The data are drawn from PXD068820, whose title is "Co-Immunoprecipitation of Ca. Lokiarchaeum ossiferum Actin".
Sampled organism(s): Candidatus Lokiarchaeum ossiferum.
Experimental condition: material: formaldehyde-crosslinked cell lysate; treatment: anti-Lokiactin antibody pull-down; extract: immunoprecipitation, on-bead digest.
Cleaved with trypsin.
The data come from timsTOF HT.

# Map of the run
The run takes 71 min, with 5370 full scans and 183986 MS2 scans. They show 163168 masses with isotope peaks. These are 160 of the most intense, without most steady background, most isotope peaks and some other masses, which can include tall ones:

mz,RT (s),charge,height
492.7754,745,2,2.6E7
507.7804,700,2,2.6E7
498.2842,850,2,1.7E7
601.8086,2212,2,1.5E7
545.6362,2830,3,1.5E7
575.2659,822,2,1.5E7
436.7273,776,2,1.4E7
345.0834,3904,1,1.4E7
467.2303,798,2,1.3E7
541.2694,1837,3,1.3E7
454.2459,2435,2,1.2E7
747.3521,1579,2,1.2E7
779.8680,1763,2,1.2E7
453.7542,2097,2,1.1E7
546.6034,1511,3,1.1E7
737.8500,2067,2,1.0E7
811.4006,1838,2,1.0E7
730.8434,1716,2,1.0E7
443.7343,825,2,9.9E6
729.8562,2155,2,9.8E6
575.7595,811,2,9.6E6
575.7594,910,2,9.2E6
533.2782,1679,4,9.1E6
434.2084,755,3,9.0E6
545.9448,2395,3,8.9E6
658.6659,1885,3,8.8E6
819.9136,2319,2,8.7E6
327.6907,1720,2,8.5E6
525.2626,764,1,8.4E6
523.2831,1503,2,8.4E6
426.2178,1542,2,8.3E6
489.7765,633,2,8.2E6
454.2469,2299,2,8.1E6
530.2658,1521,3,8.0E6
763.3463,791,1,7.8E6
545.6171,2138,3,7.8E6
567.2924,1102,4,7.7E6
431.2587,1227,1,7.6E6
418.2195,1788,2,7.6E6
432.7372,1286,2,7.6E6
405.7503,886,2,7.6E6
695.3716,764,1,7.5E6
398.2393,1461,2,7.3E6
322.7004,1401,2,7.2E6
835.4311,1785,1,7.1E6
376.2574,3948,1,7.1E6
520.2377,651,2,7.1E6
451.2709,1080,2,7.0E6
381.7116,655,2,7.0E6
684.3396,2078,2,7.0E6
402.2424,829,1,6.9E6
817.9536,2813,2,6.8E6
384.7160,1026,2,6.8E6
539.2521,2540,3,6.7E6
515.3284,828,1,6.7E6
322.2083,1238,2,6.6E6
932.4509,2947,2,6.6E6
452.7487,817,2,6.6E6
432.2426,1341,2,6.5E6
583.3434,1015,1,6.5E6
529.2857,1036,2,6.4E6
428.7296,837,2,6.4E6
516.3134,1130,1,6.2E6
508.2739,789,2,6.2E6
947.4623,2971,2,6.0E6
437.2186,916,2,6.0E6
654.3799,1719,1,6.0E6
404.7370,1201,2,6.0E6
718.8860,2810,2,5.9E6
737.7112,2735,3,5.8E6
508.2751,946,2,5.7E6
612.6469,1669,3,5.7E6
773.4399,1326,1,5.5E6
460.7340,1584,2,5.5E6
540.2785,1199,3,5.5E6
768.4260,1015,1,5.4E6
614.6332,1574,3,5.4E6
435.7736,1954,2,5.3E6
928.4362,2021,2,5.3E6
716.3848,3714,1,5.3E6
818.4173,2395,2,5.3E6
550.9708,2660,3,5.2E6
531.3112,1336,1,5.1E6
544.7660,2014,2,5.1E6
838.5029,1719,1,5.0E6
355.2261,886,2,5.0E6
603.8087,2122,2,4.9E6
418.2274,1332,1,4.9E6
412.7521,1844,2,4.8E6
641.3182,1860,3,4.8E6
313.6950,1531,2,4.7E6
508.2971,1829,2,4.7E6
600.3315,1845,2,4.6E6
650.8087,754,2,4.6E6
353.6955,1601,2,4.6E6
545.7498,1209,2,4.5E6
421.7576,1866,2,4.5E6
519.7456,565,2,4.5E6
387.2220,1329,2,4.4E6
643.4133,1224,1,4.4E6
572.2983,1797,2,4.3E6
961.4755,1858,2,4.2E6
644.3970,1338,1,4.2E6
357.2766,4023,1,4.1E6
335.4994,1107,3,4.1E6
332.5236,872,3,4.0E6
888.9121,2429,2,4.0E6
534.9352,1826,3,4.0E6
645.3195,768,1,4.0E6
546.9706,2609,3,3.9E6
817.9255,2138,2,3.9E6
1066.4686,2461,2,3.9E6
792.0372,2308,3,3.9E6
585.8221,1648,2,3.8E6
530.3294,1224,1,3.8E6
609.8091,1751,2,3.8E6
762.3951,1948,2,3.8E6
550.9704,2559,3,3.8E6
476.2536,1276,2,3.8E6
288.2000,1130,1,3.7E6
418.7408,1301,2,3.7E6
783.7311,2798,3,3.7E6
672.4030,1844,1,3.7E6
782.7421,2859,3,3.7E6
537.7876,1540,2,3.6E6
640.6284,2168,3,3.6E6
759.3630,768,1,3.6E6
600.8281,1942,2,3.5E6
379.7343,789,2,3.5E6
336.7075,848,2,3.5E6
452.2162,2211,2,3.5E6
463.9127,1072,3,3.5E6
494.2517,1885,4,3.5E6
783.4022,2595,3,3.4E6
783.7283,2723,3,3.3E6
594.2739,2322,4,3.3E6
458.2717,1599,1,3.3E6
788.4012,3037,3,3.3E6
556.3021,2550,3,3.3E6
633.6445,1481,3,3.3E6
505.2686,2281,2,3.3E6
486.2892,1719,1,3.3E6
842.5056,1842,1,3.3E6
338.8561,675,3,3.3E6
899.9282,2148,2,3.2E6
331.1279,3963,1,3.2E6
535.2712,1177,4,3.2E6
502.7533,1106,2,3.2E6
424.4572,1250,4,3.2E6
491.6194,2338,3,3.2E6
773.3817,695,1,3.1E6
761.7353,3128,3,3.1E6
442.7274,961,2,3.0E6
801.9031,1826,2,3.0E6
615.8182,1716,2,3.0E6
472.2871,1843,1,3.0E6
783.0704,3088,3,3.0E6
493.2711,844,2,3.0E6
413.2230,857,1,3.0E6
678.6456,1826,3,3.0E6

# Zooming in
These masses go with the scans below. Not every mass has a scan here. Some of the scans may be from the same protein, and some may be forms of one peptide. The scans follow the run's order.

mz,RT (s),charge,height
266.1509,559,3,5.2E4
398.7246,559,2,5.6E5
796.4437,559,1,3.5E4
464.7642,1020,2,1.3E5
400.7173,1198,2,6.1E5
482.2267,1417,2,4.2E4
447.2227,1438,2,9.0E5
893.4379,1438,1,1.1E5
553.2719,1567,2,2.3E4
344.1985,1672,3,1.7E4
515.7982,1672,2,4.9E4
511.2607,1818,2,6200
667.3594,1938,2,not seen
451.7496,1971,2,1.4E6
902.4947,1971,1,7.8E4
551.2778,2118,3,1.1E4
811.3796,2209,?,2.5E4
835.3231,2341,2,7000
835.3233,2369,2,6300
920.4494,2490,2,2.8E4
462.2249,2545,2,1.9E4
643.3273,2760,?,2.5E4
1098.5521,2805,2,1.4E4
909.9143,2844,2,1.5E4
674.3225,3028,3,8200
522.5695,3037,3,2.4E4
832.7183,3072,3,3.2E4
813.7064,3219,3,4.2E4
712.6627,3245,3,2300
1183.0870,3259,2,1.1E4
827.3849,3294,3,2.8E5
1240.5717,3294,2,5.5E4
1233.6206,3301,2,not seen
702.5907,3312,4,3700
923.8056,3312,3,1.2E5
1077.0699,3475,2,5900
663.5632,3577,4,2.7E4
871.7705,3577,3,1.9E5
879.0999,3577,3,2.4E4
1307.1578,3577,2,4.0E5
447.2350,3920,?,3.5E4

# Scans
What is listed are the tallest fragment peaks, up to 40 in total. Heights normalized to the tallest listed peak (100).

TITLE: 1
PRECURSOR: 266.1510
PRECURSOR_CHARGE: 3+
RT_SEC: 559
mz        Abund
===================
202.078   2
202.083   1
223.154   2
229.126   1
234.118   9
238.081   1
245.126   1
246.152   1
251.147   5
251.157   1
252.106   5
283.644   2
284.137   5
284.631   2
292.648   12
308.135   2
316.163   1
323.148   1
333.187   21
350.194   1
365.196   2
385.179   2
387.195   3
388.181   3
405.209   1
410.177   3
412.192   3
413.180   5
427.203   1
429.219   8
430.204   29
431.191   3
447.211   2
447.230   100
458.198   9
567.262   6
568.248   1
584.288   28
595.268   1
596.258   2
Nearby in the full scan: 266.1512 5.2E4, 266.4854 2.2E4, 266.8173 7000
Shortlist:
1. VLHNSAR - 99%
Interpreted peaks: 447.230 = y4, 430.204 = y4-NH3, 584.288 = y5, 333.187 = y3, 292.648 = y5²⁺, 429.219 = y4-H2O, 567.262 = y5-NH3, 284.137 = y5-NH3²⁺, 252.106 = internal HN, 410.177 = internal HNSA, 283.644 = y5-H2O²⁺, 229.126 = y2-NH3, 316.163 = y3-NH3, 202.083 = internal NS

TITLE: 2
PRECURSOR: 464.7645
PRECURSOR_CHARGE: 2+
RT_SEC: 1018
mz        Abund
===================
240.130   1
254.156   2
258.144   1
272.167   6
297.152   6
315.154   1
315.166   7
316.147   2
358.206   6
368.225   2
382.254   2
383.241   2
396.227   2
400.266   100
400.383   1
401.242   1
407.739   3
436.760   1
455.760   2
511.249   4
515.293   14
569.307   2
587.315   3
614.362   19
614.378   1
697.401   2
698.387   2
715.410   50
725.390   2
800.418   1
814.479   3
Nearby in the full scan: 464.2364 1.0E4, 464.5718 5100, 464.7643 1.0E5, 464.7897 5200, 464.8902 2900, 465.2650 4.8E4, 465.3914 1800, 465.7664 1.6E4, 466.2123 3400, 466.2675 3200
Shortlist:
1. GGVTVDPRK - 99%
Interpreted peaks: 400.266 = y3, 715.410 = y6, 614.362 = y5, 515.293 = y4, 315.166 = b4, 358.206 = y6²⁺, 297.152 = b4-H2O, 511.249 = b6-H2O, 814.479 = y7, 407.739 = y7²⁺, 383.241 = y3-NH3, 316.147 = internal TVD, 396.227 = b5-H2O, 455.760 = p-H2O²⁺, 697.401 = y6-H2O, 382.254 = y3-H2O, 698.387 = y6-NH3, 258.144 = internal GVT

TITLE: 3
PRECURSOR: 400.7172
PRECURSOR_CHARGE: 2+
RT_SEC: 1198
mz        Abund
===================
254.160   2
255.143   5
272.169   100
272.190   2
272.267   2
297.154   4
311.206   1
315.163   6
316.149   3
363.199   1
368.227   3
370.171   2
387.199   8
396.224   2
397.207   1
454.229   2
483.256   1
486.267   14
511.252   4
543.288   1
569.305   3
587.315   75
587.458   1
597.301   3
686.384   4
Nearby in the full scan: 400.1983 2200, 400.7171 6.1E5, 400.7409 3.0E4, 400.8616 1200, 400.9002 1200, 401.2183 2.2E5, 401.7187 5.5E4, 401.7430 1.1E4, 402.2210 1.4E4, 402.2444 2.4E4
Against scan 2, this peptide measures about 128.09 Da lighter. Shared peaks include that scan's b4. Shifted by that mass: scan 2's y3 to 272.169 (y2 here), y4 to 387.199 (y3 here), y5 to 486.267 (y4 here), y6 to 587.315 (y5 here), y7 to 686.384 (y6 here).
Shortlist:
1. GGVTVDPR - 99%
Interpreted peaks: 272.169 = y2, 587.315 = y5, 486.267 = y4, 387.199 = y3, 315.163 = b4, 255.143 = y2-NH3, 686.384 = y6, 297.154 = b4-H2O, 511.252 = b6-H2O, 316.149 = internal TVD, 569.305 = y5-H2O, 370.171 = y3-NH3, 396.224 = b5-H2O, 254.160 = y2-H2O, 363.199 = y7-H2O²⁺

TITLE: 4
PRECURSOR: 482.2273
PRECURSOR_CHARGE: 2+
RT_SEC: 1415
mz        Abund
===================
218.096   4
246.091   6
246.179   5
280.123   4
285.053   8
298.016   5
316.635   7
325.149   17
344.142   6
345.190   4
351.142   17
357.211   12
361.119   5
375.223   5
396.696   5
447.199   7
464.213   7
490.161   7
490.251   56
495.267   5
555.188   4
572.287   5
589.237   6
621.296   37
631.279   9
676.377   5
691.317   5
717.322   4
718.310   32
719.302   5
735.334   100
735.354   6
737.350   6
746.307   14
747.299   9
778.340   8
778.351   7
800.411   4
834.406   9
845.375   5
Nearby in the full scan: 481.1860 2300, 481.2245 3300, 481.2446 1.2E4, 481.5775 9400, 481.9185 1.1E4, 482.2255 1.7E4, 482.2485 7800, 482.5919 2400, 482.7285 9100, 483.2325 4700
Shortlist:
1. EVNMDEVK - 99%
Interpreted peaks: 735.334 = y6, 490.251 = y4, 621.296 = y5, 718.310 = y6-NH3, 325.149 = b3-H2O, 357.211 = y3-H2O, 834.406 = y7, 490.161 = internal NMDE, 589.237 = b5, 246.091 = internal NM, 375.223 = y3, 361.119 = internal NMD, 246.179 = y2, 218.096 = internal NM-CO, 717.322 = y6-H2O

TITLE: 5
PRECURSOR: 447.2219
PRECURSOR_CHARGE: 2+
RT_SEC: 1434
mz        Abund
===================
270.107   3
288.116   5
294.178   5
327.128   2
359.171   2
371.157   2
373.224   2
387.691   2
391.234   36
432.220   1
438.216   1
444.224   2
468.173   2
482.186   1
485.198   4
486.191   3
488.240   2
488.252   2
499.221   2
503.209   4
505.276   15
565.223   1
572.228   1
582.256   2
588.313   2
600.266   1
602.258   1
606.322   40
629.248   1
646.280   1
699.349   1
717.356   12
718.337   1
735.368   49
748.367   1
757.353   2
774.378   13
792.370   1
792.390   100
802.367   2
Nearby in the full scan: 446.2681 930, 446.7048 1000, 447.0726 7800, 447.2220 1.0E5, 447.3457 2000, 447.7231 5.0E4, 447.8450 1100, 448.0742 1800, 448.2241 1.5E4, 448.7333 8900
Shortlist:
1. TGETNPFK - 99%
Interpreted peaks: 792.390 = y7, 735.368 = y6, 606.322 = y5, 391.234 = y3, 505.276 = y4, 774.378 = y7-H2O, 717.356 = y6-H2O, 294.178 = y2, 288.116 = b3, 503.209 = b5, 485.198 = b5-H2O, 270.107 = b3-H2O, 486.191 = b5-NH3, 488.252 = y4-NH3, 582.256 = b6-H2O, 387.691 = y7-H2O²⁺, 371.157 = b4-H2O, 588.313 = y5-H2O, 373.224 = y3-H2O, 359.171 = internal NPF, 600.266 = b6, 718.337 = y6-NH3, 438.216 = p-H2O²⁺

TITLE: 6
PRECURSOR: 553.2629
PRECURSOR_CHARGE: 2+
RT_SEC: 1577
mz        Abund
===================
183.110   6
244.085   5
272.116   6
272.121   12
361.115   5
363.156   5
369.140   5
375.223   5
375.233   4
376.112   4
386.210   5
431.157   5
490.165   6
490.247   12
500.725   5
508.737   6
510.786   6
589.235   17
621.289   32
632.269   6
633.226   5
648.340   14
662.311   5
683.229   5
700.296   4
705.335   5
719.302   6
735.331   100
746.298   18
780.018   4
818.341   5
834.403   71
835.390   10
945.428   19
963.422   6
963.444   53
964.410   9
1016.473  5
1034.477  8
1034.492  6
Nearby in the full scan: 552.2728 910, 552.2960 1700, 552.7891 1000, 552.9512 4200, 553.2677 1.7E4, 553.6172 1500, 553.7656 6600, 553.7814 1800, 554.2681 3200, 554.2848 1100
Compared with scan 4, the neutral mass is about 142.07 Da heavier. The peaks in common include scan 4's y3, y4, y5, y6 and y7.
Shortlist:
1. AAEVNMDEVK - 99%
Interpreted peaks: 735.331 = y6, 834.403 = y7, 963.444 = y8, 621.289 = y5, 945.428 = y8-H2O, 490.247 = y4, 272.121 = b3, 1034.477 = y9, 508.737 = y9-H2O²⁺, 375.223 = y3, 361.115 = internal NMD, 1016.473 = y9-H2O

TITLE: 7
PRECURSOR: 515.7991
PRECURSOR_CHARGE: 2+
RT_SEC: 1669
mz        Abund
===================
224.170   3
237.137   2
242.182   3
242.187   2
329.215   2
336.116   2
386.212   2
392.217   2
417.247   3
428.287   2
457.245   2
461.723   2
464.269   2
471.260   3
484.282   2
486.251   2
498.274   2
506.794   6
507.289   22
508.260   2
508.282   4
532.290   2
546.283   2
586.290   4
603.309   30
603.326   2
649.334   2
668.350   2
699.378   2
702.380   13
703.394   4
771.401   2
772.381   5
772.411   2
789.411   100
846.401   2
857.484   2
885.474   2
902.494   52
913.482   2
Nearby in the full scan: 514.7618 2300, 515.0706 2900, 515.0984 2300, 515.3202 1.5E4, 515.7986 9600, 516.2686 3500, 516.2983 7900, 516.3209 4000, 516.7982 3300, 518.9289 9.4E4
Shortlist:
1. KLSVGELER - 99%
Interpreted peaks: 789.411 = y7, 902.494 = y8, 603.309 = y5, 507.289 = p-NH3²⁺, 702.380 = y6, 506.794 = p-H2O²⁺, 772.381 = y7-NH3, 586.290 = y5-NH3, 417.247 = y3, 329.215 = b3, 428.287 = b4, 885.474 = y8-NH3, 771.401 = y7-H2O, 546.283 = y4, 242.187 = b2

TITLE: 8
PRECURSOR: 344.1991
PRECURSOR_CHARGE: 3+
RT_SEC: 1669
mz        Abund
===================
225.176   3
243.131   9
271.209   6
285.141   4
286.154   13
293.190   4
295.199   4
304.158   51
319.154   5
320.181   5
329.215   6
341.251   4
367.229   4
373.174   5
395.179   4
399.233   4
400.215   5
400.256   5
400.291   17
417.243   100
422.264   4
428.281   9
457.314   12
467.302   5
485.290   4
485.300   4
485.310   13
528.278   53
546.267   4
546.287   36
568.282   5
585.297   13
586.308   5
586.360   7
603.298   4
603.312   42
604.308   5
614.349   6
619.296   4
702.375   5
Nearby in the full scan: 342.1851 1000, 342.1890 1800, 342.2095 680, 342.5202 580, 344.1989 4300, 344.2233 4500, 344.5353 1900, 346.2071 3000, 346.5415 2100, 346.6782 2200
Same neutral mass as scan 7, at another charge and at about the same time. The peaks in common include scan 7's b3, b4, y3, y4, y5 and y6.
Shortlist:
1. KLSVGELER - 99%
Interpreted peaks: 417.243 = y3, 528.278 = y4-H2O, 304.158 = y2, 603.312 = y5, 546.287 = y4, 400.291 = a4, 286.154 = y2-H2O, 585.297 = y5-H2O, 485.310 = b5, 457.314 = a5, 428.281 = b4, 243.131 = internal EL, 329.215 = b3, 614.349 = b6, 702.375 = y6, 400.215 = y3-NH3, 467.302 = b5-H2O, 399.233 = y3-H2O

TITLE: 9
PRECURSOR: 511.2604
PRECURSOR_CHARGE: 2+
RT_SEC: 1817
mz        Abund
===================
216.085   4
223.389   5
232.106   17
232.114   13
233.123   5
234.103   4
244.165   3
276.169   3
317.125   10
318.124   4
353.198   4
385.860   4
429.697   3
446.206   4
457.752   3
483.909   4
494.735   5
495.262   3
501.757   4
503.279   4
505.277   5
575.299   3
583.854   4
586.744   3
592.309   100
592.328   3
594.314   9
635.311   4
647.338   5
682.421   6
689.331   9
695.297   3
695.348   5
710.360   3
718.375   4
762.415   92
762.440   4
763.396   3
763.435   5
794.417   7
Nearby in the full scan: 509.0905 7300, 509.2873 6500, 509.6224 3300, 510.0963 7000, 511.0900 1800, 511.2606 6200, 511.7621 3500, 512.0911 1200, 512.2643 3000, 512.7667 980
Shortlist:
1. C[Carbamidomethyl]VGIPYGGAK - 60%
Interpreted peaks: 592.309 = y6, 762.415 = y8, 232.114 = a2, 317.125 = b3, 353.198 = y7²⁺, 446.206 = internal PYGGA, 495.262 = y5

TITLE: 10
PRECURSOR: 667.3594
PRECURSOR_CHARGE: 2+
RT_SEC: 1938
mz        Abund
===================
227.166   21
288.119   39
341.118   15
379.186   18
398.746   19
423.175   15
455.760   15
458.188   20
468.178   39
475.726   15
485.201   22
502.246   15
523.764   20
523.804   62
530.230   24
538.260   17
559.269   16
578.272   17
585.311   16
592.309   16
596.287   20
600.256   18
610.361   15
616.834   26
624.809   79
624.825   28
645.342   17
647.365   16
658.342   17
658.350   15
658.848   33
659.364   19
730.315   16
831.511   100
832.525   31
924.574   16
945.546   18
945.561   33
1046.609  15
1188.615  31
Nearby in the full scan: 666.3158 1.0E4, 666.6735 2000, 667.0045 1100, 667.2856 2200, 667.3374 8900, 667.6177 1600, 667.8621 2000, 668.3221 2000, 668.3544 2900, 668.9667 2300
Against scan 5, this peptide measures about 440.28 Da heavier. The peaks in common include scan 5's b3 and b6. Shifted by that mass: that scan's y3 to 831.511 (y7 here), y4 to 945.546 (y8 here), y5 to 1046.609 (y9 here).
Shortlist:
1. TGETNPFK[Methyl]NALK - 75%
2. TGETNPFKNALK[Methyl] - 5%
These differ only in where the modification sits.
Interpreted peaks for the leading candidate: 831.511 = y7, 523.804 = y9²⁺, 288.119 = b3, 658.848 = p-NH3²⁺, 616.834 = y11²⁺, 485.201 = b5-H2O, 945.546 = y8, 600.256 = b6, 730.315 = b7-NH3, 585.311 = b11-H2O²⁺, 502.246 = b9²⁺, 658.350 = p-H2O²⁺, 1046.609 = y9

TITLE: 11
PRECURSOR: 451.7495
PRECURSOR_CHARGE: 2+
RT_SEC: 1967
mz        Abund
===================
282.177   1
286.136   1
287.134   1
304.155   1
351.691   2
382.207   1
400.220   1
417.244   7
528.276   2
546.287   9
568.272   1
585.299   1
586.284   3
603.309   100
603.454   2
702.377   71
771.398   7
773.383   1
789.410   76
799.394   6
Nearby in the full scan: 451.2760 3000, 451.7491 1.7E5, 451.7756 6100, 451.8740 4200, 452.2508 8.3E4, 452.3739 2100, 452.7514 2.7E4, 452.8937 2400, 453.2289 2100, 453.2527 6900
Relative to scan 8, the neutral mass is about 128.09 Da lighter. Recurring here: scan 8's y3, y4, y5 and y6.
Shortlist:
1. LSVGELER - 99%
Interpreted peaks: 603.309 = y5, 789.410 = y7, 702.377 = y6, 546.287 = y4, 417.244 = y3, 771.398 = y7-H2O, 586.284 = y5-NH3, 351.691 = y6²⁺, 528.276 = y4-H2O, 282.177 = b3-H2O, 287.134 = y2-NH3, 400.220 = y3-NH3, 585.299 = y5-H2O

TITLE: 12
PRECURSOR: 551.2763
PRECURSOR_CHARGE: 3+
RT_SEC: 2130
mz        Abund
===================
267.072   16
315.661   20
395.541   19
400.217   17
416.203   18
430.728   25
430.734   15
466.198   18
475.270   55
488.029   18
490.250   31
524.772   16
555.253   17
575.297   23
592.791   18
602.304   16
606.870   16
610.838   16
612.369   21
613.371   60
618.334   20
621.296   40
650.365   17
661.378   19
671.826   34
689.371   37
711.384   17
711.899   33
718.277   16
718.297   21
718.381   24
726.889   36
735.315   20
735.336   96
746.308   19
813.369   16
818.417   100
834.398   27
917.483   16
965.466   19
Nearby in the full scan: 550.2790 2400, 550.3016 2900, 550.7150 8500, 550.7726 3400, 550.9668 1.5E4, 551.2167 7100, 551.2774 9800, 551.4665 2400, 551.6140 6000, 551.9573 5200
Compared with scan 6, the neutral mass is about 546.30 Da heavier. The peaks in common include that scan's y4, y5, y6 and y7. Moved by the same mass: scan 6's b3 to 818.417 (b8 here).
Shortlist:
1. GGIRYAAEVNMDEVK - 90%
Interpreted peaks: 818.417 = b8, 735.336 = y6, 621.296 = y5, 689.371 = b7, 490.250 = y4, 834.398 = y7, 718.297 = y6-NH3, 618.334 = b6, 661.378 = a7, 917.483 = b9

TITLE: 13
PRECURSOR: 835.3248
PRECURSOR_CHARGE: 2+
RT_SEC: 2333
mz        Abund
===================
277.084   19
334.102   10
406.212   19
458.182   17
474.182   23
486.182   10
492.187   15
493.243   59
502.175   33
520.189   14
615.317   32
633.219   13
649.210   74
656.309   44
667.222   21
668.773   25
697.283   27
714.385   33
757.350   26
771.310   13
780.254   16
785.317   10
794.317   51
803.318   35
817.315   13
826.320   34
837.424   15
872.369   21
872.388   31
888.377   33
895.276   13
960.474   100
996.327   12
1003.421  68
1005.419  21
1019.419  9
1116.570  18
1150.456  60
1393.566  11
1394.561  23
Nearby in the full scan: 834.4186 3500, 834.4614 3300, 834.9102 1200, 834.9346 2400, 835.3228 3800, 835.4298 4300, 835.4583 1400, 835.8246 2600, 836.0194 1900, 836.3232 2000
Shortlist:
1. EM[Oxidation]GWM[Oxidation]MDTYSMQK - 98%
Interpreted peaks: 649.210 = b5-H2O, 1003.421 = y8, 1150.456 = y9, 493.243 = y4, 656.309 = y5, 803.318 = p-CH4SO²⁺, 826.320 = p-H2O²⁺, 502.175 = b4-H2O, 872.388 = y7, 697.283 = y11²⁺, 757.350 = y6, 668.773 = y10²⁺, 667.222 = b5, 406.212 = y3, 277.084 = b2, 780.254 = b6-H2O, 520.189 = b4, 895.276 = b7-H2O, 996.327 = b8-H2O, 1393.566 = y11, 334.102 = b3

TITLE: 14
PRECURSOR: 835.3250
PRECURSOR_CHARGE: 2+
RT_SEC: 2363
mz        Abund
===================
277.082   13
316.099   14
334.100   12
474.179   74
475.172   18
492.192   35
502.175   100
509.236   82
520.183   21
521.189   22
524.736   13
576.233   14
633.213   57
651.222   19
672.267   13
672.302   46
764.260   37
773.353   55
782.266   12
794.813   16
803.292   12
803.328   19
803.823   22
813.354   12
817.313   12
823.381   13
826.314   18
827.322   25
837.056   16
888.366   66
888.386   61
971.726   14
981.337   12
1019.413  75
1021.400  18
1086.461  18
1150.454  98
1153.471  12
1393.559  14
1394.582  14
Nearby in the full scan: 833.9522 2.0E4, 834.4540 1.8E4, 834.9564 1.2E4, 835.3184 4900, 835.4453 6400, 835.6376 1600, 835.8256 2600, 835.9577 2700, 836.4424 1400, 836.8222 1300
The same precursor as scan 13. A modification may sit on another residue here, which would move the fragments between the two sites. Shared peaks include scan 13's b2, b4, y9 and y11.
Shortlist:
1. EM[Oxidation]GWMMDTYSM[Oxidation]QK - 99%
Interpreted peaks: 502.175 = b4-H2O, 1150.454 = y9, 509.236 = y4, 1019.413 = y8, 888.386 = y7, 633.213 = b5-H2O, 773.353 = y6, 672.302 = y5, 764.260 = b6-H2O, 492.192 = a4, 520.183 = b4, 651.222 = b5, 826.314 = p-H2O²⁺, 1086.461 = y9-CH4SO, 316.099 = b3-H2O, 1393.559 = y11, 277.082 = b2, 782.266 = b6

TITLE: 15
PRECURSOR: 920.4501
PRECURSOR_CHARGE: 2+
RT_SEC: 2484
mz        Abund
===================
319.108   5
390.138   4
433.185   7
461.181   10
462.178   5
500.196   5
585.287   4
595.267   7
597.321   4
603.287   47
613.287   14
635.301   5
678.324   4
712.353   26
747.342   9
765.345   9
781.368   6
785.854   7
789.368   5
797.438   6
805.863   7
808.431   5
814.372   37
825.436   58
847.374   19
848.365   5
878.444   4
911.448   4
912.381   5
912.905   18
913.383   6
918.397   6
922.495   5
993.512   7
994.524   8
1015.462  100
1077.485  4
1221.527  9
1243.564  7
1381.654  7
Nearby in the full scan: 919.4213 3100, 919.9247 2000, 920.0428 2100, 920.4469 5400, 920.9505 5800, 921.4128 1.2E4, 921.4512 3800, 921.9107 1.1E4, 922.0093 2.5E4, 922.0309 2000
Shortlist:
1. VIGPETDIPAPDMNTGGR - 90%
Interpreted peaks: 1015.462 = y10, 825.436 = b8, 814.372 = y16²⁺, 712.353 = b7, 847.374 = y8, 613.287 = y12-H2O²⁺, 993.512 = b10, 1243.564 = y12, 785.854 = y15²⁺, 805.863 = y16-NH3²⁺, 918.397 = y9, 797.438 = a8, 922.495 = b9, 635.301 = y6, 597.321 = b6, 911.448 = p-H2O²⁺

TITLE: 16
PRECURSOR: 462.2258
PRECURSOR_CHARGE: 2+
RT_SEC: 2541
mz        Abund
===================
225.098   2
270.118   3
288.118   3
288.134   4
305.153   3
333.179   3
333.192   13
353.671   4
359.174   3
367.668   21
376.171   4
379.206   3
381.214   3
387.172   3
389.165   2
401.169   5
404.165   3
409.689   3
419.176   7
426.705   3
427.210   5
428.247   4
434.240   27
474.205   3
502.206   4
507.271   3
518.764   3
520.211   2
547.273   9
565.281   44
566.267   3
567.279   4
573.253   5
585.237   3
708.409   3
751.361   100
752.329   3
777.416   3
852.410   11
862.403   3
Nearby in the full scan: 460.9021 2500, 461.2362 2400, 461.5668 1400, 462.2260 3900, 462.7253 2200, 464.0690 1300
Shortlist:
1. ATWMTWK - 99%
Interpreted peaks: 751.361 = y5, 565.281 = y4, 434.240 = y3, 367.668 = y5-NH3²⁺, 333.192 = y2, 852.410 = y6, 547.273 = y4-H2O, 419.176 = internal TWM, 573.253 = b5-H2O, 288.134 = internal TW, 426.705 = y6²⁺, 359.174 = b3

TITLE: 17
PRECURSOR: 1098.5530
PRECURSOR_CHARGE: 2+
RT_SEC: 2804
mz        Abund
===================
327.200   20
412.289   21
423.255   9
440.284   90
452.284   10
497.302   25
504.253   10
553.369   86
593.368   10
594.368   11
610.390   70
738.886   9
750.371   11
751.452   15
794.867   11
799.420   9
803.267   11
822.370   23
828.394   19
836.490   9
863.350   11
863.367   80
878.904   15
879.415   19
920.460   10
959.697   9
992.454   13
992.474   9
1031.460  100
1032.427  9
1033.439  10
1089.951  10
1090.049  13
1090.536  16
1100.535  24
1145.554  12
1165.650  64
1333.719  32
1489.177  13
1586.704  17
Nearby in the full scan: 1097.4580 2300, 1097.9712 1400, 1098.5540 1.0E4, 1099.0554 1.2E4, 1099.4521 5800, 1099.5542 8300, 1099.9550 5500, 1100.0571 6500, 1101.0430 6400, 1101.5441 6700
Shortlist:
1. IINVIGPETDIPAPDM[Oxidation]NTGGR - 80%
2. IINVIGPETDIPAP[Oxidation]DMNTGGR - 10%
These differ only in where the modification sits.
Interpreted peaks for the leading candidate: 1031.460 = y10, 440.284 = b4, 553.369 = b5, 863.367 = y8, 610.390 = b6, 1165.650 = b11, 1333.719 = b13, 822.370 = y16²⁺, 412.289 = a4, 327.200 = internal INV, 1586.704 = y15, 878.904 = y17²⁺, 1090.049 = p-NH3²⁺, 593.368 = b6-NH3, 504.253 = y5, 836.490 = b8, 423.255 = b4-NH3

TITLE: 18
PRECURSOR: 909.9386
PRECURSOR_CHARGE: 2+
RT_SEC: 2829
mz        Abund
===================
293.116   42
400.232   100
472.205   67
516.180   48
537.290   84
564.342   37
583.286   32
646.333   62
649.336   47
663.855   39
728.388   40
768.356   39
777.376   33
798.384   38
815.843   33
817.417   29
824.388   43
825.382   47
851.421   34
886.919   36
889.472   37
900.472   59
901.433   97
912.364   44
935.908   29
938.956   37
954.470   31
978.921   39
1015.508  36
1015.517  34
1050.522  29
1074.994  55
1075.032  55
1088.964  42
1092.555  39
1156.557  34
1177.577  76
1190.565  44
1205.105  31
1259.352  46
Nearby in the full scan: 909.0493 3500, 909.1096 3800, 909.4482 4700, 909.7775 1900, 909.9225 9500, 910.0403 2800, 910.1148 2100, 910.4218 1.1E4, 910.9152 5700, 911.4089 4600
Shortlist:
1. GINEDIYNYLSHPQR - 50%
Interpreted peaks: 400.232 = y3, 901.433 = p-NH3²⁺, 537.290 = y4, 1177.577 = y9, 472.205 = internal INED, 900.472 = y7

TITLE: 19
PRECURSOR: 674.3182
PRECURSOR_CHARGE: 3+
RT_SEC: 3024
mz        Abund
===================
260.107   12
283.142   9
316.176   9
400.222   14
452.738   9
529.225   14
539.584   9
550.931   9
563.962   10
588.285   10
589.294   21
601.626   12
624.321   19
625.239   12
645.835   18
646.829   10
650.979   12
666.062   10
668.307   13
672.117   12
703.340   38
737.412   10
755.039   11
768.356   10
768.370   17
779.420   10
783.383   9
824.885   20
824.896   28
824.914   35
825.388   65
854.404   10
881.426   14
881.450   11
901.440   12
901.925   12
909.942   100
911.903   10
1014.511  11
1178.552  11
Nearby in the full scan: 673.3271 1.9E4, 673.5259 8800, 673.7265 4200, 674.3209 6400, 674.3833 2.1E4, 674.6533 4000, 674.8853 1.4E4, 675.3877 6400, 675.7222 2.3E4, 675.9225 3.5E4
Shortlist:
1. AMGINEDIYNYLSHPQR - 99%
Interpreted peaks: 909.942 = y15²⁺, 703.340 = y11²⁺, 589.294 = y9²⁺, 824.885 = y13²⁺, 624.321 = y5, 645.835 = y10²⁺, 881.426 = y14²⁺, 668.307 = p-H2O³⁺, 901.440 = y15-NH3²⁺, 260.107 = b3, 1014.511 = y8, 737.412 = y6

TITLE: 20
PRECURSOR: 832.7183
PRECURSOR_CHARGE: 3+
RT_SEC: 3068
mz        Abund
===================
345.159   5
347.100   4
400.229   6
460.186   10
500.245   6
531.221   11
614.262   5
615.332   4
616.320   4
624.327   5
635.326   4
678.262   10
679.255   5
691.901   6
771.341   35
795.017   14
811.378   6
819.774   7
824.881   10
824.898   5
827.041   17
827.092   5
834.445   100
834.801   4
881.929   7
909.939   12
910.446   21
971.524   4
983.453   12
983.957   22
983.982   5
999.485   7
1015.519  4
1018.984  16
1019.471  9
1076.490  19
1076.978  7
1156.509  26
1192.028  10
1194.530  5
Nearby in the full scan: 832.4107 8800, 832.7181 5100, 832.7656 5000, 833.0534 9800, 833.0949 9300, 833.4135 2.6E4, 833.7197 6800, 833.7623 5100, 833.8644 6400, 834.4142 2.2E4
Compared with scan 19, this peptide measures about 475.20 Da heavier. Shared peaks include scan 19's y5, y13²⁺ and y15²⁺.
Shortlist:
1. IAC[Carbamidomethyl]DAM[Oxidation]GINEDIYNYLSHPQR - 90%
Interpreted peaks: 771.341 = y19³⁺, 1156.509 = y19²⁺, 983.957 = y16²⁺ M+1, 910.446 = y15²⁺ M+1, 1076.490 = y18²⁺, 827.041 = p-NH3³⁺, 1018.984 = y17²⁺, 795.017 = y20³⁺, 909.939 = y15²⁺, 983.453 = y16²⁺, 531.221 = b5, 678.262 = b6, 1192.028 = y20²⁺, 460.186 = b4, 824.881 = y13²⁺, 811.378 = p-CH4SO³⁺, 400.229 = y3, 345.159 = b3, 614.262 = b6-CH4SO, 624.327 = y5, 347.100 = internal AC[Carbamidomethyl]D

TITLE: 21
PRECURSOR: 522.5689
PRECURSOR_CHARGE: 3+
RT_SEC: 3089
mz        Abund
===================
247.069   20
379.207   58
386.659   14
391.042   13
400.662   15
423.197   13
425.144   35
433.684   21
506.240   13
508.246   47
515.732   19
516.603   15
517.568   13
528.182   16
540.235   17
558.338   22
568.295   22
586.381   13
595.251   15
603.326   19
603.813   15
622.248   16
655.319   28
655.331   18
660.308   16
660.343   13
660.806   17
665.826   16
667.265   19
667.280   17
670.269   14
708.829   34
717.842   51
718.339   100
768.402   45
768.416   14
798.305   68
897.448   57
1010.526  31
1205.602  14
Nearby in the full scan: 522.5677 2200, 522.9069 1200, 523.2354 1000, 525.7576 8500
Shortlist:
1. MDDGHLEIFEGFR - 99%
Interpreted peaks: 798.305 = b7, 379.207 = y3, 897.448 = y7, 717.842 = y12²⁺, 508.246 = y4, 768.402 = y6, 708.829 = y12-H2O²⁺, 1010.526 = y8, 655.319 = y5, 423.197 = internal DGHL

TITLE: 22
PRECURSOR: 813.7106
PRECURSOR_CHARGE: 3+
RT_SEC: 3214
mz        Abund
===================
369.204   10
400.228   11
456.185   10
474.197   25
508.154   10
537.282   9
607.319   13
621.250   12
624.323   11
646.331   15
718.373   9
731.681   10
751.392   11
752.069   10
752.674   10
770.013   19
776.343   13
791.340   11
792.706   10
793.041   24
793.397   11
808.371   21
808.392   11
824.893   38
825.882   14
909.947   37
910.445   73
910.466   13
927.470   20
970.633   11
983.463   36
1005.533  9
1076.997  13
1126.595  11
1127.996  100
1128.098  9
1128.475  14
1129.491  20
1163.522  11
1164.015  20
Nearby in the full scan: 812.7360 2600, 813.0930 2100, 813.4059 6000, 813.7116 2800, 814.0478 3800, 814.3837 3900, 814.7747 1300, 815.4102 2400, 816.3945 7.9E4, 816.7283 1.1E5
Relative to scan 20, the neutral mass is about 57.02 Da lighter. Recurring here: scan 20's y3, y5, y13²⁺, y15²⁺ and y16²⁺. Shifted by that mass, divided by the ion's charge: that scan's b5 to 474.197, y19²⁺ to 1127.996, y20²⁺ to 1163.522.
Shortlist:
1. IACDAM[Oxidation]GINEDIYNYLSHPQR - 90%
Interpreted peaks: 1127.996 = y19²⁺, 910.445 = y15²⁺ M+1, 824.893 = y13²⁺, 909.947 = y15²⁺, 983.463 = y16²⁺, 474.197 = b5, 1164.015 = y20²⁺ M+1, 1163.522 = y20²⁺, 400.228 = y3, 791.340 = b8, 624.323 = y5, 369.204 = y6²⁺, 456.185 = b5-H2O, 537.282 = y4

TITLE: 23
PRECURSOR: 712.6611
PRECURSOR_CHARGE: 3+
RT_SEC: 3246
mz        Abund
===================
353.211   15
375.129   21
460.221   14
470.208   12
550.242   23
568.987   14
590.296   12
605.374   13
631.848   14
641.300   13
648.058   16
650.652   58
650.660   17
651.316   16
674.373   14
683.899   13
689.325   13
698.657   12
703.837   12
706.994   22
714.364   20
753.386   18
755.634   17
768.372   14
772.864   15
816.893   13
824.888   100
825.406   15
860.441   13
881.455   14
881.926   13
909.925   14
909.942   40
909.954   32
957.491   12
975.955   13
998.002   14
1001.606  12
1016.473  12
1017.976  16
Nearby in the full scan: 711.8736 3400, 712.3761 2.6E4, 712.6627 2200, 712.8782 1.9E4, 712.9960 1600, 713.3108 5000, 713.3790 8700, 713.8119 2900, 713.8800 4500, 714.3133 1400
Shortlist:
1. DAMGINEDIYNYLSHPQR - 45%
Interpreted peaks: 824.888 = y13²⁺, 909.942 = y15²⁺, 706.994 = p-NH3³⁺, 375.129 = b4, 470.208 = b5-H2O

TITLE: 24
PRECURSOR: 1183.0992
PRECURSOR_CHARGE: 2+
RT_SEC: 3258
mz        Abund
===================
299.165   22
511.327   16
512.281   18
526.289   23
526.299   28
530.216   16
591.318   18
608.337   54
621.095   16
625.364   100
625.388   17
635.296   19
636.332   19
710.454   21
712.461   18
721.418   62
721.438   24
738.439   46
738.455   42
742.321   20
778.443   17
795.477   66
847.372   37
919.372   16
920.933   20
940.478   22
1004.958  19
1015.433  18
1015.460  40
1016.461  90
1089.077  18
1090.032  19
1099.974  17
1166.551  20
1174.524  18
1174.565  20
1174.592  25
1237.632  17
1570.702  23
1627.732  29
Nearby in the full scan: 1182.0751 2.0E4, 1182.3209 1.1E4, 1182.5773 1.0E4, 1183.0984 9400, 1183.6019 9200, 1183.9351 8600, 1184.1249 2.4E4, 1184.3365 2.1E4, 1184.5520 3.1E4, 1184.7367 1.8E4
Relative to scan 15, this peptide measures about 525.30 Da heavier. The peaks in common include that scan's y6, y8 and y10. Moved by the same mass: scan 15's b7 to 1237.632 (b12 here).
Shortlist:
1. ANIINVIGPETDIPAPDMNTGGR - 90%
Interpreted peaks: 625.364 = b6, 795.477 = b8, 721.418 = b7-NH3, 608.337 = b6-NH3, 738.455 = b7, 1015.460 = y10, 847.372 = y8, 1627.732 = y16, 526.299 = b5, 1174.592 = p-NH3²⁺, 1570.702 = y15, 710.454 = a7, 635.296 = y6, 778.443 = b8-NH3, 1237.632 = b12

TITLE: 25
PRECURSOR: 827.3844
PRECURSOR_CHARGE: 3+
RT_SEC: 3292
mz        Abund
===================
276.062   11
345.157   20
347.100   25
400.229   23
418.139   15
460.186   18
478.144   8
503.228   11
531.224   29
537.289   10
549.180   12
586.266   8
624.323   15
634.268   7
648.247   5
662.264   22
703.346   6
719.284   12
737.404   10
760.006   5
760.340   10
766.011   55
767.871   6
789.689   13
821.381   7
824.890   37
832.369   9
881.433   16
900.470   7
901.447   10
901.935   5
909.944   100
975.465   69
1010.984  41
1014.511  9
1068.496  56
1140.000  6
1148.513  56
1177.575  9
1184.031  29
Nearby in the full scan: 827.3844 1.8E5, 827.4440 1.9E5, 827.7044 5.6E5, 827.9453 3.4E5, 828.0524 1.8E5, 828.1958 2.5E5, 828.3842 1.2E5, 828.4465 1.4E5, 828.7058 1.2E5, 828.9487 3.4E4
Relative to scan 20, the neutral mass is about 16.00 Da lighter. The peaks in common include that scan's b3, b4, b5, y3, y5, y13²⁺ and y15²⁺. Shifted by that mass, divided by the ion's charge: scan 20's b6 to 662.264, y16²⁺ to 975.465, y17²⁺ to 1010.984, y18²⁺ to 1068.496, y19²⁺ to 1148.513.
Shortlist:
1. IAC[Carbamidomethyl]DAMGINEDIYNYLSHPQR - 99%
Interpreted peaks: 909.944 = y15²⁺, 975.465 = y16²⁺, 1068.496 = y18²⁺, 1148.513 = y19²⁺, 766.011 = y19³⁺, 1010.984 = y17²⁺, 824.890 = y13²⁺, 1184.031 = y20²⁺, 531.224 = b5, 347.100 = internal AC[Carbamidomethyl]D, 400.229 = y3, 662.264 = b6, 345.157 = b3, 460.186 = b4, 881.433 = y14²⁺, 624.323 = y5, 418.139 = internal AC[Carbamidomethyl]DA, 789.689 = y20³⁺, 719.284 = b7, 503.228 = a5, 537.289 = y4, 737.404 = y6, 1014.511 = y8, 1177.575 = y9, 832.369 = b8, 478.144 = internal C[Carbamidomethyl]DAM, 900.470 = y7, 634.268 = a6, 821.381 = p-H2O³⁺, 703.346 = y11²⁺, 1140.000 = y19-NH3²⁺, 767.871 = y12²⁺

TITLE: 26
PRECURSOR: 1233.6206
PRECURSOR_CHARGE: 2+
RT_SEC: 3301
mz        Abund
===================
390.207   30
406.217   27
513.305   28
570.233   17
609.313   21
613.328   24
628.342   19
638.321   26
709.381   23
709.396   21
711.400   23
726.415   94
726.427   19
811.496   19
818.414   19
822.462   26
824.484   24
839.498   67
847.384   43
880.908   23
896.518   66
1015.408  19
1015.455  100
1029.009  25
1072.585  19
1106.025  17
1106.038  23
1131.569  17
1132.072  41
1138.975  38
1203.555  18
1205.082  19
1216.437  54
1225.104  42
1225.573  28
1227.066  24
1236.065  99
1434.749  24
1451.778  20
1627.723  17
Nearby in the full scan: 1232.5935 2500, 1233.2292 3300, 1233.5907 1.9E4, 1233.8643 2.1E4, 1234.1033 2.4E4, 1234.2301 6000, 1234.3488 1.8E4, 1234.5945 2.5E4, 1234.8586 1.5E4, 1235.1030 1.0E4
Relative to scan 24, the neutral mass is about 101.04 Da heavier. Shared peaks include scan 24's y8, y10 and y16. Moved by the same mass: scan 24's b6 to 726.415 (b7 here), b7 to 839.498 (b8 here), b8 to 896.518 (b9 here).
Shortlist:
1. TANIINVIGPETDIPAPDMNTGGR - 90%
Interpreted peaks: 1015.455 = y10, 726.415 = b7, 839.498 = b8, 896.518 = b9, 847.384 = y8, 1225.104 = p-NH3²⁺, 390.207 = y4, 513.305 = b5, 1225.573 = y12-H2O, 822.462 = b8-NH3, 1434.749 = b14-NH3, 709.381 = b7-NH3, 1451.778 = b14, 1627.723 = y16

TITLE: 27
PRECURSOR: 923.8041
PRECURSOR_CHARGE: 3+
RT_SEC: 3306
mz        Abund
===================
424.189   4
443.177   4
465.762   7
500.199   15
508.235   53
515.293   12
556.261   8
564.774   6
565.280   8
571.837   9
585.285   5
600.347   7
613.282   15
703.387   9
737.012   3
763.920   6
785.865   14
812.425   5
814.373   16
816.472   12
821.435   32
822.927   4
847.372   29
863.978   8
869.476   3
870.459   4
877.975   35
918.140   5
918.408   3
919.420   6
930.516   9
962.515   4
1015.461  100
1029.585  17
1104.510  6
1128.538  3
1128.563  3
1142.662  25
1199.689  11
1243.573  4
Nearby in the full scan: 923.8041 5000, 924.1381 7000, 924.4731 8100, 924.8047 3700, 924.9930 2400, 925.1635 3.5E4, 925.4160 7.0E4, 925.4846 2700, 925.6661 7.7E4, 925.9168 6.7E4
Relative to scan 26, the neutral mass is about 303.16 Da heavier. Recurring here: scan 26's y8 and y10. Shifted by that mass: that scan's b5 to 816.472 (b7 here), b7 to 1029.585 (b9 here), b8 to 1142.662 (b10 here), b9 to 1199.689 (b11 here).
Shortlist:
1. RFTANIINVIGPETDIPAPDMNTGGR - 90%
Interpreted peaks: 1015.461 = y10, 508.235 = y10²⁺, 877.975 = b16²⁺, 821.435 = b15²⁺, 847.372 = y8, 1142.662 = b10, 1029.585 = b9, 814.373 = y16²⁺, 613.282 = y12-H2O²⁺, 785.865 = y15²⁺, 816.472 = b7, 515.293 = b9²⁺, 1199.689 = b11, 703.387 = b6, 930.516 = b8, 571.837 = b10²⁺, 565.280 = y11²⁺ M+1, 556.261 = y11-NH3²⁺, 600.347 = b11²⁺, 465.762 = b8²⁺, 763.920 = b14²⁺, 564.774 = y11²⁺, 812.425 = b15-H2O²⁺, 424.189 = y8²⁺, 1243.573 = y12, 443.177 = internal PETD, 918.408 = y9, 1128.538 = y11

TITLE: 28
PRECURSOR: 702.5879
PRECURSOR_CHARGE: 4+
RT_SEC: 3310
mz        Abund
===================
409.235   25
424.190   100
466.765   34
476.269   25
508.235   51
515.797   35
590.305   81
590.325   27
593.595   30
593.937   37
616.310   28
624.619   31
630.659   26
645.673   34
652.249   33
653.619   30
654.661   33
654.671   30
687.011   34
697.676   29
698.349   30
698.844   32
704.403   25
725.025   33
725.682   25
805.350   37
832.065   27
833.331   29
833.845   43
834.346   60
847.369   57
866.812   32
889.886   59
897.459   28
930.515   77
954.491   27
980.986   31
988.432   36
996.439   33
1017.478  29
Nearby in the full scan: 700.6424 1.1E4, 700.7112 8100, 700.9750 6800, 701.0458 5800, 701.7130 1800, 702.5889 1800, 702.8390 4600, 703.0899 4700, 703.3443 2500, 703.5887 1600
Shortlist:
1. RFTANIINVIGPETDIPAPDMNTGGR and a calcium ion in place of two protons (+37.947 Da), position not fixed by the fragments - 40%
Interpreted peaks: 424.190 = y8²⁺, 590.305 = b5, 930.515 = b8, 889.886 = y17²⁺, 847.369 = y8, 508.235 = y10²⁺, 996.439 = y19²⁺, 980.986 = b18²⁺, 833.331 = y16²⁺, 476.269 = b4

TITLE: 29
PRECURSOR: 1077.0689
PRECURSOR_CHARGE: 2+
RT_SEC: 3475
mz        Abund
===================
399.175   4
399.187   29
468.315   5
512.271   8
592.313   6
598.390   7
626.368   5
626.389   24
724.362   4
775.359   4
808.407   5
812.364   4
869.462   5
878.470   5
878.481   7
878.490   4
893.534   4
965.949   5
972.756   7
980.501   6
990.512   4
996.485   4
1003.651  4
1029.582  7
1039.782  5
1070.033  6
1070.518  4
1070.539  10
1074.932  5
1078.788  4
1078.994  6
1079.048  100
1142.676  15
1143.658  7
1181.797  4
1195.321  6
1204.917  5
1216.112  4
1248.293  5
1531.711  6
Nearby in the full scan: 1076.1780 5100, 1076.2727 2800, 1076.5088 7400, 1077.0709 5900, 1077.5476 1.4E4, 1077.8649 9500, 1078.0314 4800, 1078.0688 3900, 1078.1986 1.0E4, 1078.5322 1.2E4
Relative to scan 27, this peptide measures about 616.27 Da lighter. The peaks in common include that scan's b9 and b10. Shifted by that mass: that scan's y10 to 399.187 (y4 here), y11 to 512.271 (y5 here).
Shortlist:
1. RFTANIINVIGPETDIPAPD - 60%
Interpreted peaks: 399.187 = y4, 1142.676 = b10, 512.271 = y5, 1029.582 = b9, 869.462 = b16-NH3²⁺

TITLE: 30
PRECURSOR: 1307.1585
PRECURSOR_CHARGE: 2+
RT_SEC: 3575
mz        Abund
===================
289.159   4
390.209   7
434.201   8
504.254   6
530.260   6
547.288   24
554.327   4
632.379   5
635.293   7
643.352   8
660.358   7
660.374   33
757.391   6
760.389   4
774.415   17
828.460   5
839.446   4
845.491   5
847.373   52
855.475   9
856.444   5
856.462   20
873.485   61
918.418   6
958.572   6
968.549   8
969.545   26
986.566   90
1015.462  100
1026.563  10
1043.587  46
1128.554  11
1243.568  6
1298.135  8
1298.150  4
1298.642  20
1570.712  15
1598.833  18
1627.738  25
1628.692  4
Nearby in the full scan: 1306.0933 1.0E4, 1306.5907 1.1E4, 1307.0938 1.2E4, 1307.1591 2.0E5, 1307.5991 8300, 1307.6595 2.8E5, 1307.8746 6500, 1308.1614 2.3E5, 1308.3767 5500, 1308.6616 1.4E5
Against scan 26, the neutral mass is about 147.08 Da heavier. Recurring here: scan 26's y4, y8, y10 and y16. Moved by the same mass: that scan's b5 to 660.374 (b6 here), b7 to 873.485 (b8 here), b8 to 986.566 (b9 here), b9 to 1043.587 (b10 here), b14 to 1598.833 (b15 here).
Shortlist:
1. FTANIINVIGPETDIPAPDMNTGGR - 99%
Interpreted peaks: 1015.462 = y10, 986.566 = b9, 873.485 = b8, 847.373 = y8, 1043.587 = b10, 660.374 = b6, 969.545 = b9-NH3, 1627.738 = y16, 547.288 = b5, 856.462 = b8-NH3, 1298.642 = p-NH3²⁺, 1598.833 = b15, 774.415 = b7, 1570.712 = y15, 1128.554 = y11, 1026.563 = b10-NH3, 855.475 = b8-H2O, 968.549 = b9-H2O, 643.352 = b6-NH3, 434.201 = b4, 635.293 = y6, 390.209 = y4, 757.391 = b7-NH3, 918.418 = y9, 1243.568 = y12, 530.260 = b5-NH3, 504.254 = y5, 958.572 = a9, 632.379 = a6, 845.491 = a8, 1298.150 = p-H2O²⁺, 289.159 = y3

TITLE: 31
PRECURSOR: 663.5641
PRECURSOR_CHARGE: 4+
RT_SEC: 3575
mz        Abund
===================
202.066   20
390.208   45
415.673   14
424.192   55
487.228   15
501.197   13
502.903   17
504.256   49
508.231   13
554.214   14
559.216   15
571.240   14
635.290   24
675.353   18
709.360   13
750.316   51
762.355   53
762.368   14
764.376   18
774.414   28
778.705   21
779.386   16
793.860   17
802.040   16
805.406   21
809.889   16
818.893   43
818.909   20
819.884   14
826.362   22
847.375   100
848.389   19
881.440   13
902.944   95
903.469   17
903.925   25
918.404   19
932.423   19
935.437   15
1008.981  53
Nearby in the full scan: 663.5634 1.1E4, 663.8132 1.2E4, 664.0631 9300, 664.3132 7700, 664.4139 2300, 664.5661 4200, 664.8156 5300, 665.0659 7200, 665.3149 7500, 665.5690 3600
Shortlist:
1. FTANIINVIGPETDIPAPDMNTGGR, carrying a calcium ion in place of two protons (+37.947 Da) at an undetermined site - 40%
Interpreted peaks: 847.375 = y8, 424.192 = y8²⁺, 750.316 = y7, 504.256 = y5, 390.208 = y4, 774.414 = b7, 635.290 = y6, 918.404 = y9, 487.228 = y5-NH3, 559.216 = internal PDMNT, 415.673 = y8-NH3²⁺, 508.231 = y10²⁺

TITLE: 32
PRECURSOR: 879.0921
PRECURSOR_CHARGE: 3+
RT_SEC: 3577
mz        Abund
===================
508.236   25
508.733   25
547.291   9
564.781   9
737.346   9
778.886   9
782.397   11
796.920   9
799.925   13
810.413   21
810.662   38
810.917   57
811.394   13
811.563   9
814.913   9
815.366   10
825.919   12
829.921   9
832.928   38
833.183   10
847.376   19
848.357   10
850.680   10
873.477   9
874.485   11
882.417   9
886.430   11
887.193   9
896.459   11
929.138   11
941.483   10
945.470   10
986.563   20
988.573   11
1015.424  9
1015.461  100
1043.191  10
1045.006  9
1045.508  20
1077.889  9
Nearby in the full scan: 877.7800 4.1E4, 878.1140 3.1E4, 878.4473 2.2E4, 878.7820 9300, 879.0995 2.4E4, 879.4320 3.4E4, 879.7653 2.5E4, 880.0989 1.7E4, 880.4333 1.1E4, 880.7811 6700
Shortlist:
1. FTANIINVIGPETDIPAPDMNTGGR + a sodium ion in place of a proton (+21.982 Da) (site open) - 40%
Interpreted peaks: 1015.461 = y10, 508.236 = y10²⁺, 508.733 = y10²⁺ M+1, 1045.508 = y20²⁺ M+1, 986.563 = b9, 847.376 = y8, 564.781 = y11²⁺, 873.477 = b8, 547.291 = b5, 1045.006 = y20²⁺

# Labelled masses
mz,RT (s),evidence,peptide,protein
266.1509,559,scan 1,VLHNSAR,Glutamate dehydrogenase (A0ABY6HZ48)
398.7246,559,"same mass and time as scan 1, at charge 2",VLHNSAR,Glutamate dehydrogenase (A0ABY6HZ48)
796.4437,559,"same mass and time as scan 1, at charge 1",VLHNSAR,Glutamate dehydrogenase (A0ABY6HZ48)
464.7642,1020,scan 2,GGVTVDPRK,Glutamate dehydrogenase (A0ABY6HZ48)
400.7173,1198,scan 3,GGVTVDPR,Glutamate dehydrogenase (A0ABY6HZ48)
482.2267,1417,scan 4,EVNMDEVK,Glutamate dehydrogenase (A0ABY6HZ48)
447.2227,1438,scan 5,TGETNPFK,Glutamate dehydrogenase (A0ABY6HZ48)
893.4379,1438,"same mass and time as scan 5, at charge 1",TGETNPFK,Glutamate dehydrogenase (A0ABY6HZ48)
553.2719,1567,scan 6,AAEVNMDEVK,Glutamate dehydrogenase (A0ABY6HZ48)
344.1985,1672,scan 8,KLSVGELER,Glutamate dehydrogenase (A0ABY6HZ48)
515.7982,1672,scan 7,KLSVGELER,Glutamate dehydrogenase (A0ABY6HZ48)
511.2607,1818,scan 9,C[Carbamidomethyl]VGIPYGGAK (uncertain),"Glutamate dehydrogenase (A0ABY6HZ48), if the peptide is right"
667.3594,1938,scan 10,TGETNPFK[Methyl]NALK (site uncertain),Glutamate dehydrogenase (A0ABY6HZ48)
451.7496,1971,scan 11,LSVGELER,Glutamate dehydrogenase (A0ABY6HZ48)
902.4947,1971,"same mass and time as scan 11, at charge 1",LSVGELER,Glutamate dehydrogenase (A0ABY6HZ48)
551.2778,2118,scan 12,GGIRYAAEVNMDEVK,Glutamate dehydrogenase (A0ABY6HZ48)
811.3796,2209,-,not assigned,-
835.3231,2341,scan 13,EM[Oxidation]GWM[Oxidation]MDTYSMQK,Glutamate dehydrogenase (A0ABY6HZ48)
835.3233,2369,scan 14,EM[Oxidation]GWMMDTYSM[Oxidation]QK,Glutamate dehydrogenase (A0ABY6HZ48)
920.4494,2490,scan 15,VIGPETDIPAPDMNTGGR,Glutamate dehydrogenase (A0ABY6HZ48)
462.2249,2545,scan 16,ATWMTWK,Glutamate dehydrogenase (A0ABY6HZ48)
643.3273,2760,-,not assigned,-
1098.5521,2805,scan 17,IINVIGPETDIPAPDM[Oxidation]NTGGR (site uncertain),Glutamate dehydrogenase (A0ABY6HZ48)
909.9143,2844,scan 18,GINEDIYNYLSHPQR (uncertain),"Glutamate dehydrogenase (A0ABY6HZ48), if the peptide is right"
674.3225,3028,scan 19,AMGINEDIYNYLSHPQR,Glutamate dehydrogenase (A0ABY6HZ48)
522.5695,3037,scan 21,MDDGHLEIFEGFR,Glutamate dehydrogenase (A0ABY6HZ48)
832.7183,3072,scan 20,IAC[Carbamidomethyl]DAM[Oxidation]GINEDIYNYLSHPQR,Glutamate dehydrogenase (A0ABY6HZ48)
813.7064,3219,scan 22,IACDAM[Oxidation]GINEDIYNYLSHPQR,Glutamate dehydrogenase (A0ABY6HZ48)
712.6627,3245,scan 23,DAMGINEDIYNYLSHPQR (only a guess),"Glutamate dehydrogenase (A0ABY6HZ48), if the peptide is right"
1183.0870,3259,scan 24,ANIINVIGPETDIPAPDMNTGGR,Glutamate dehydrogenase (A0ABY6HZ48)
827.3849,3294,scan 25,IAC[Carbamidomethyl]DAMGINEDIYNYLSHPQR,Glutamate dehydrogenase (A0ABY6HZ48)
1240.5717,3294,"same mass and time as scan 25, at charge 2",IAC[Carbamidomethyl]DAMGINEDIYNYLSHPQR,Glutamate dehydrogenase (A0ABY6HZ48)
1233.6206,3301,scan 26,TANIINVIGPETDIPAPDMNTGGR,Glutamate dehydrogenase (A0ABY6HZ48)
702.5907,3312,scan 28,RFTANIINVIGPETDIPAPDMNTGGR + a calcium ion in place of two protons (+37.947 Da) (site open) (only a guess),"Glutamate dehydrogenase (A0ABY6HZ48), if the peptide is right"
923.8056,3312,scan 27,RFTANIINVIGPETDIPAPDMNTGGR,Glutamate dehydrogenase (A0ABY6HZ48)
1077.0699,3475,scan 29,RFTANIINVIGPETDIPAPD (uncertain),"Glutamate dehydrogenase (A0ABY6HZ48), if the peptide is right"
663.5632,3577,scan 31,"FTANIINVIGPETDIPAPDMNTGGR plus a calcium ion in place of two protons (+37.947 Da), site not determined (only a guess)","Glutamate dehydrogenase (A0ABY6HZ48), if the peptide is right"
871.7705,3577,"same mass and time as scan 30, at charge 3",FTANIINVIGPETDIPAPDMNTGGR,Glutamate dehydrogenase (A0ABY6HZ48)
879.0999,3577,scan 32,"FTANIINVIGPETDIPAPDMNTGGR, carrying a sodium ion in place of a proton (+21.982 Da) at an undetermined site (only a guess)","Glutamate dehydrogenase (A0ABY6HZ48), if the peptide is right"
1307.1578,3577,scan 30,FTANIINVIGPETDIPAPDMNTGGR,Glutamate dehydrogenase (A0ABY6HZ48)
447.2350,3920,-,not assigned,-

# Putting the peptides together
- Scans 1, 2, 3, 4, 5, 6, 7, 8, 10, 11, 12, 13, 14, 15, 16, 17, 19, 20, 21, 22, 24, 25, 26, 27 and 30: 21 peptides of Glutamate dehydrogenase (NEF87_004432, A0ABY6HZ48). These scans cover residues 2-13, 17-37, 47-66, 71-85, 88-94, 107-123 and 127-165 of its 418 residues. Scans 9, 18, 23, 28, 29, 31 and 32 may belong here too.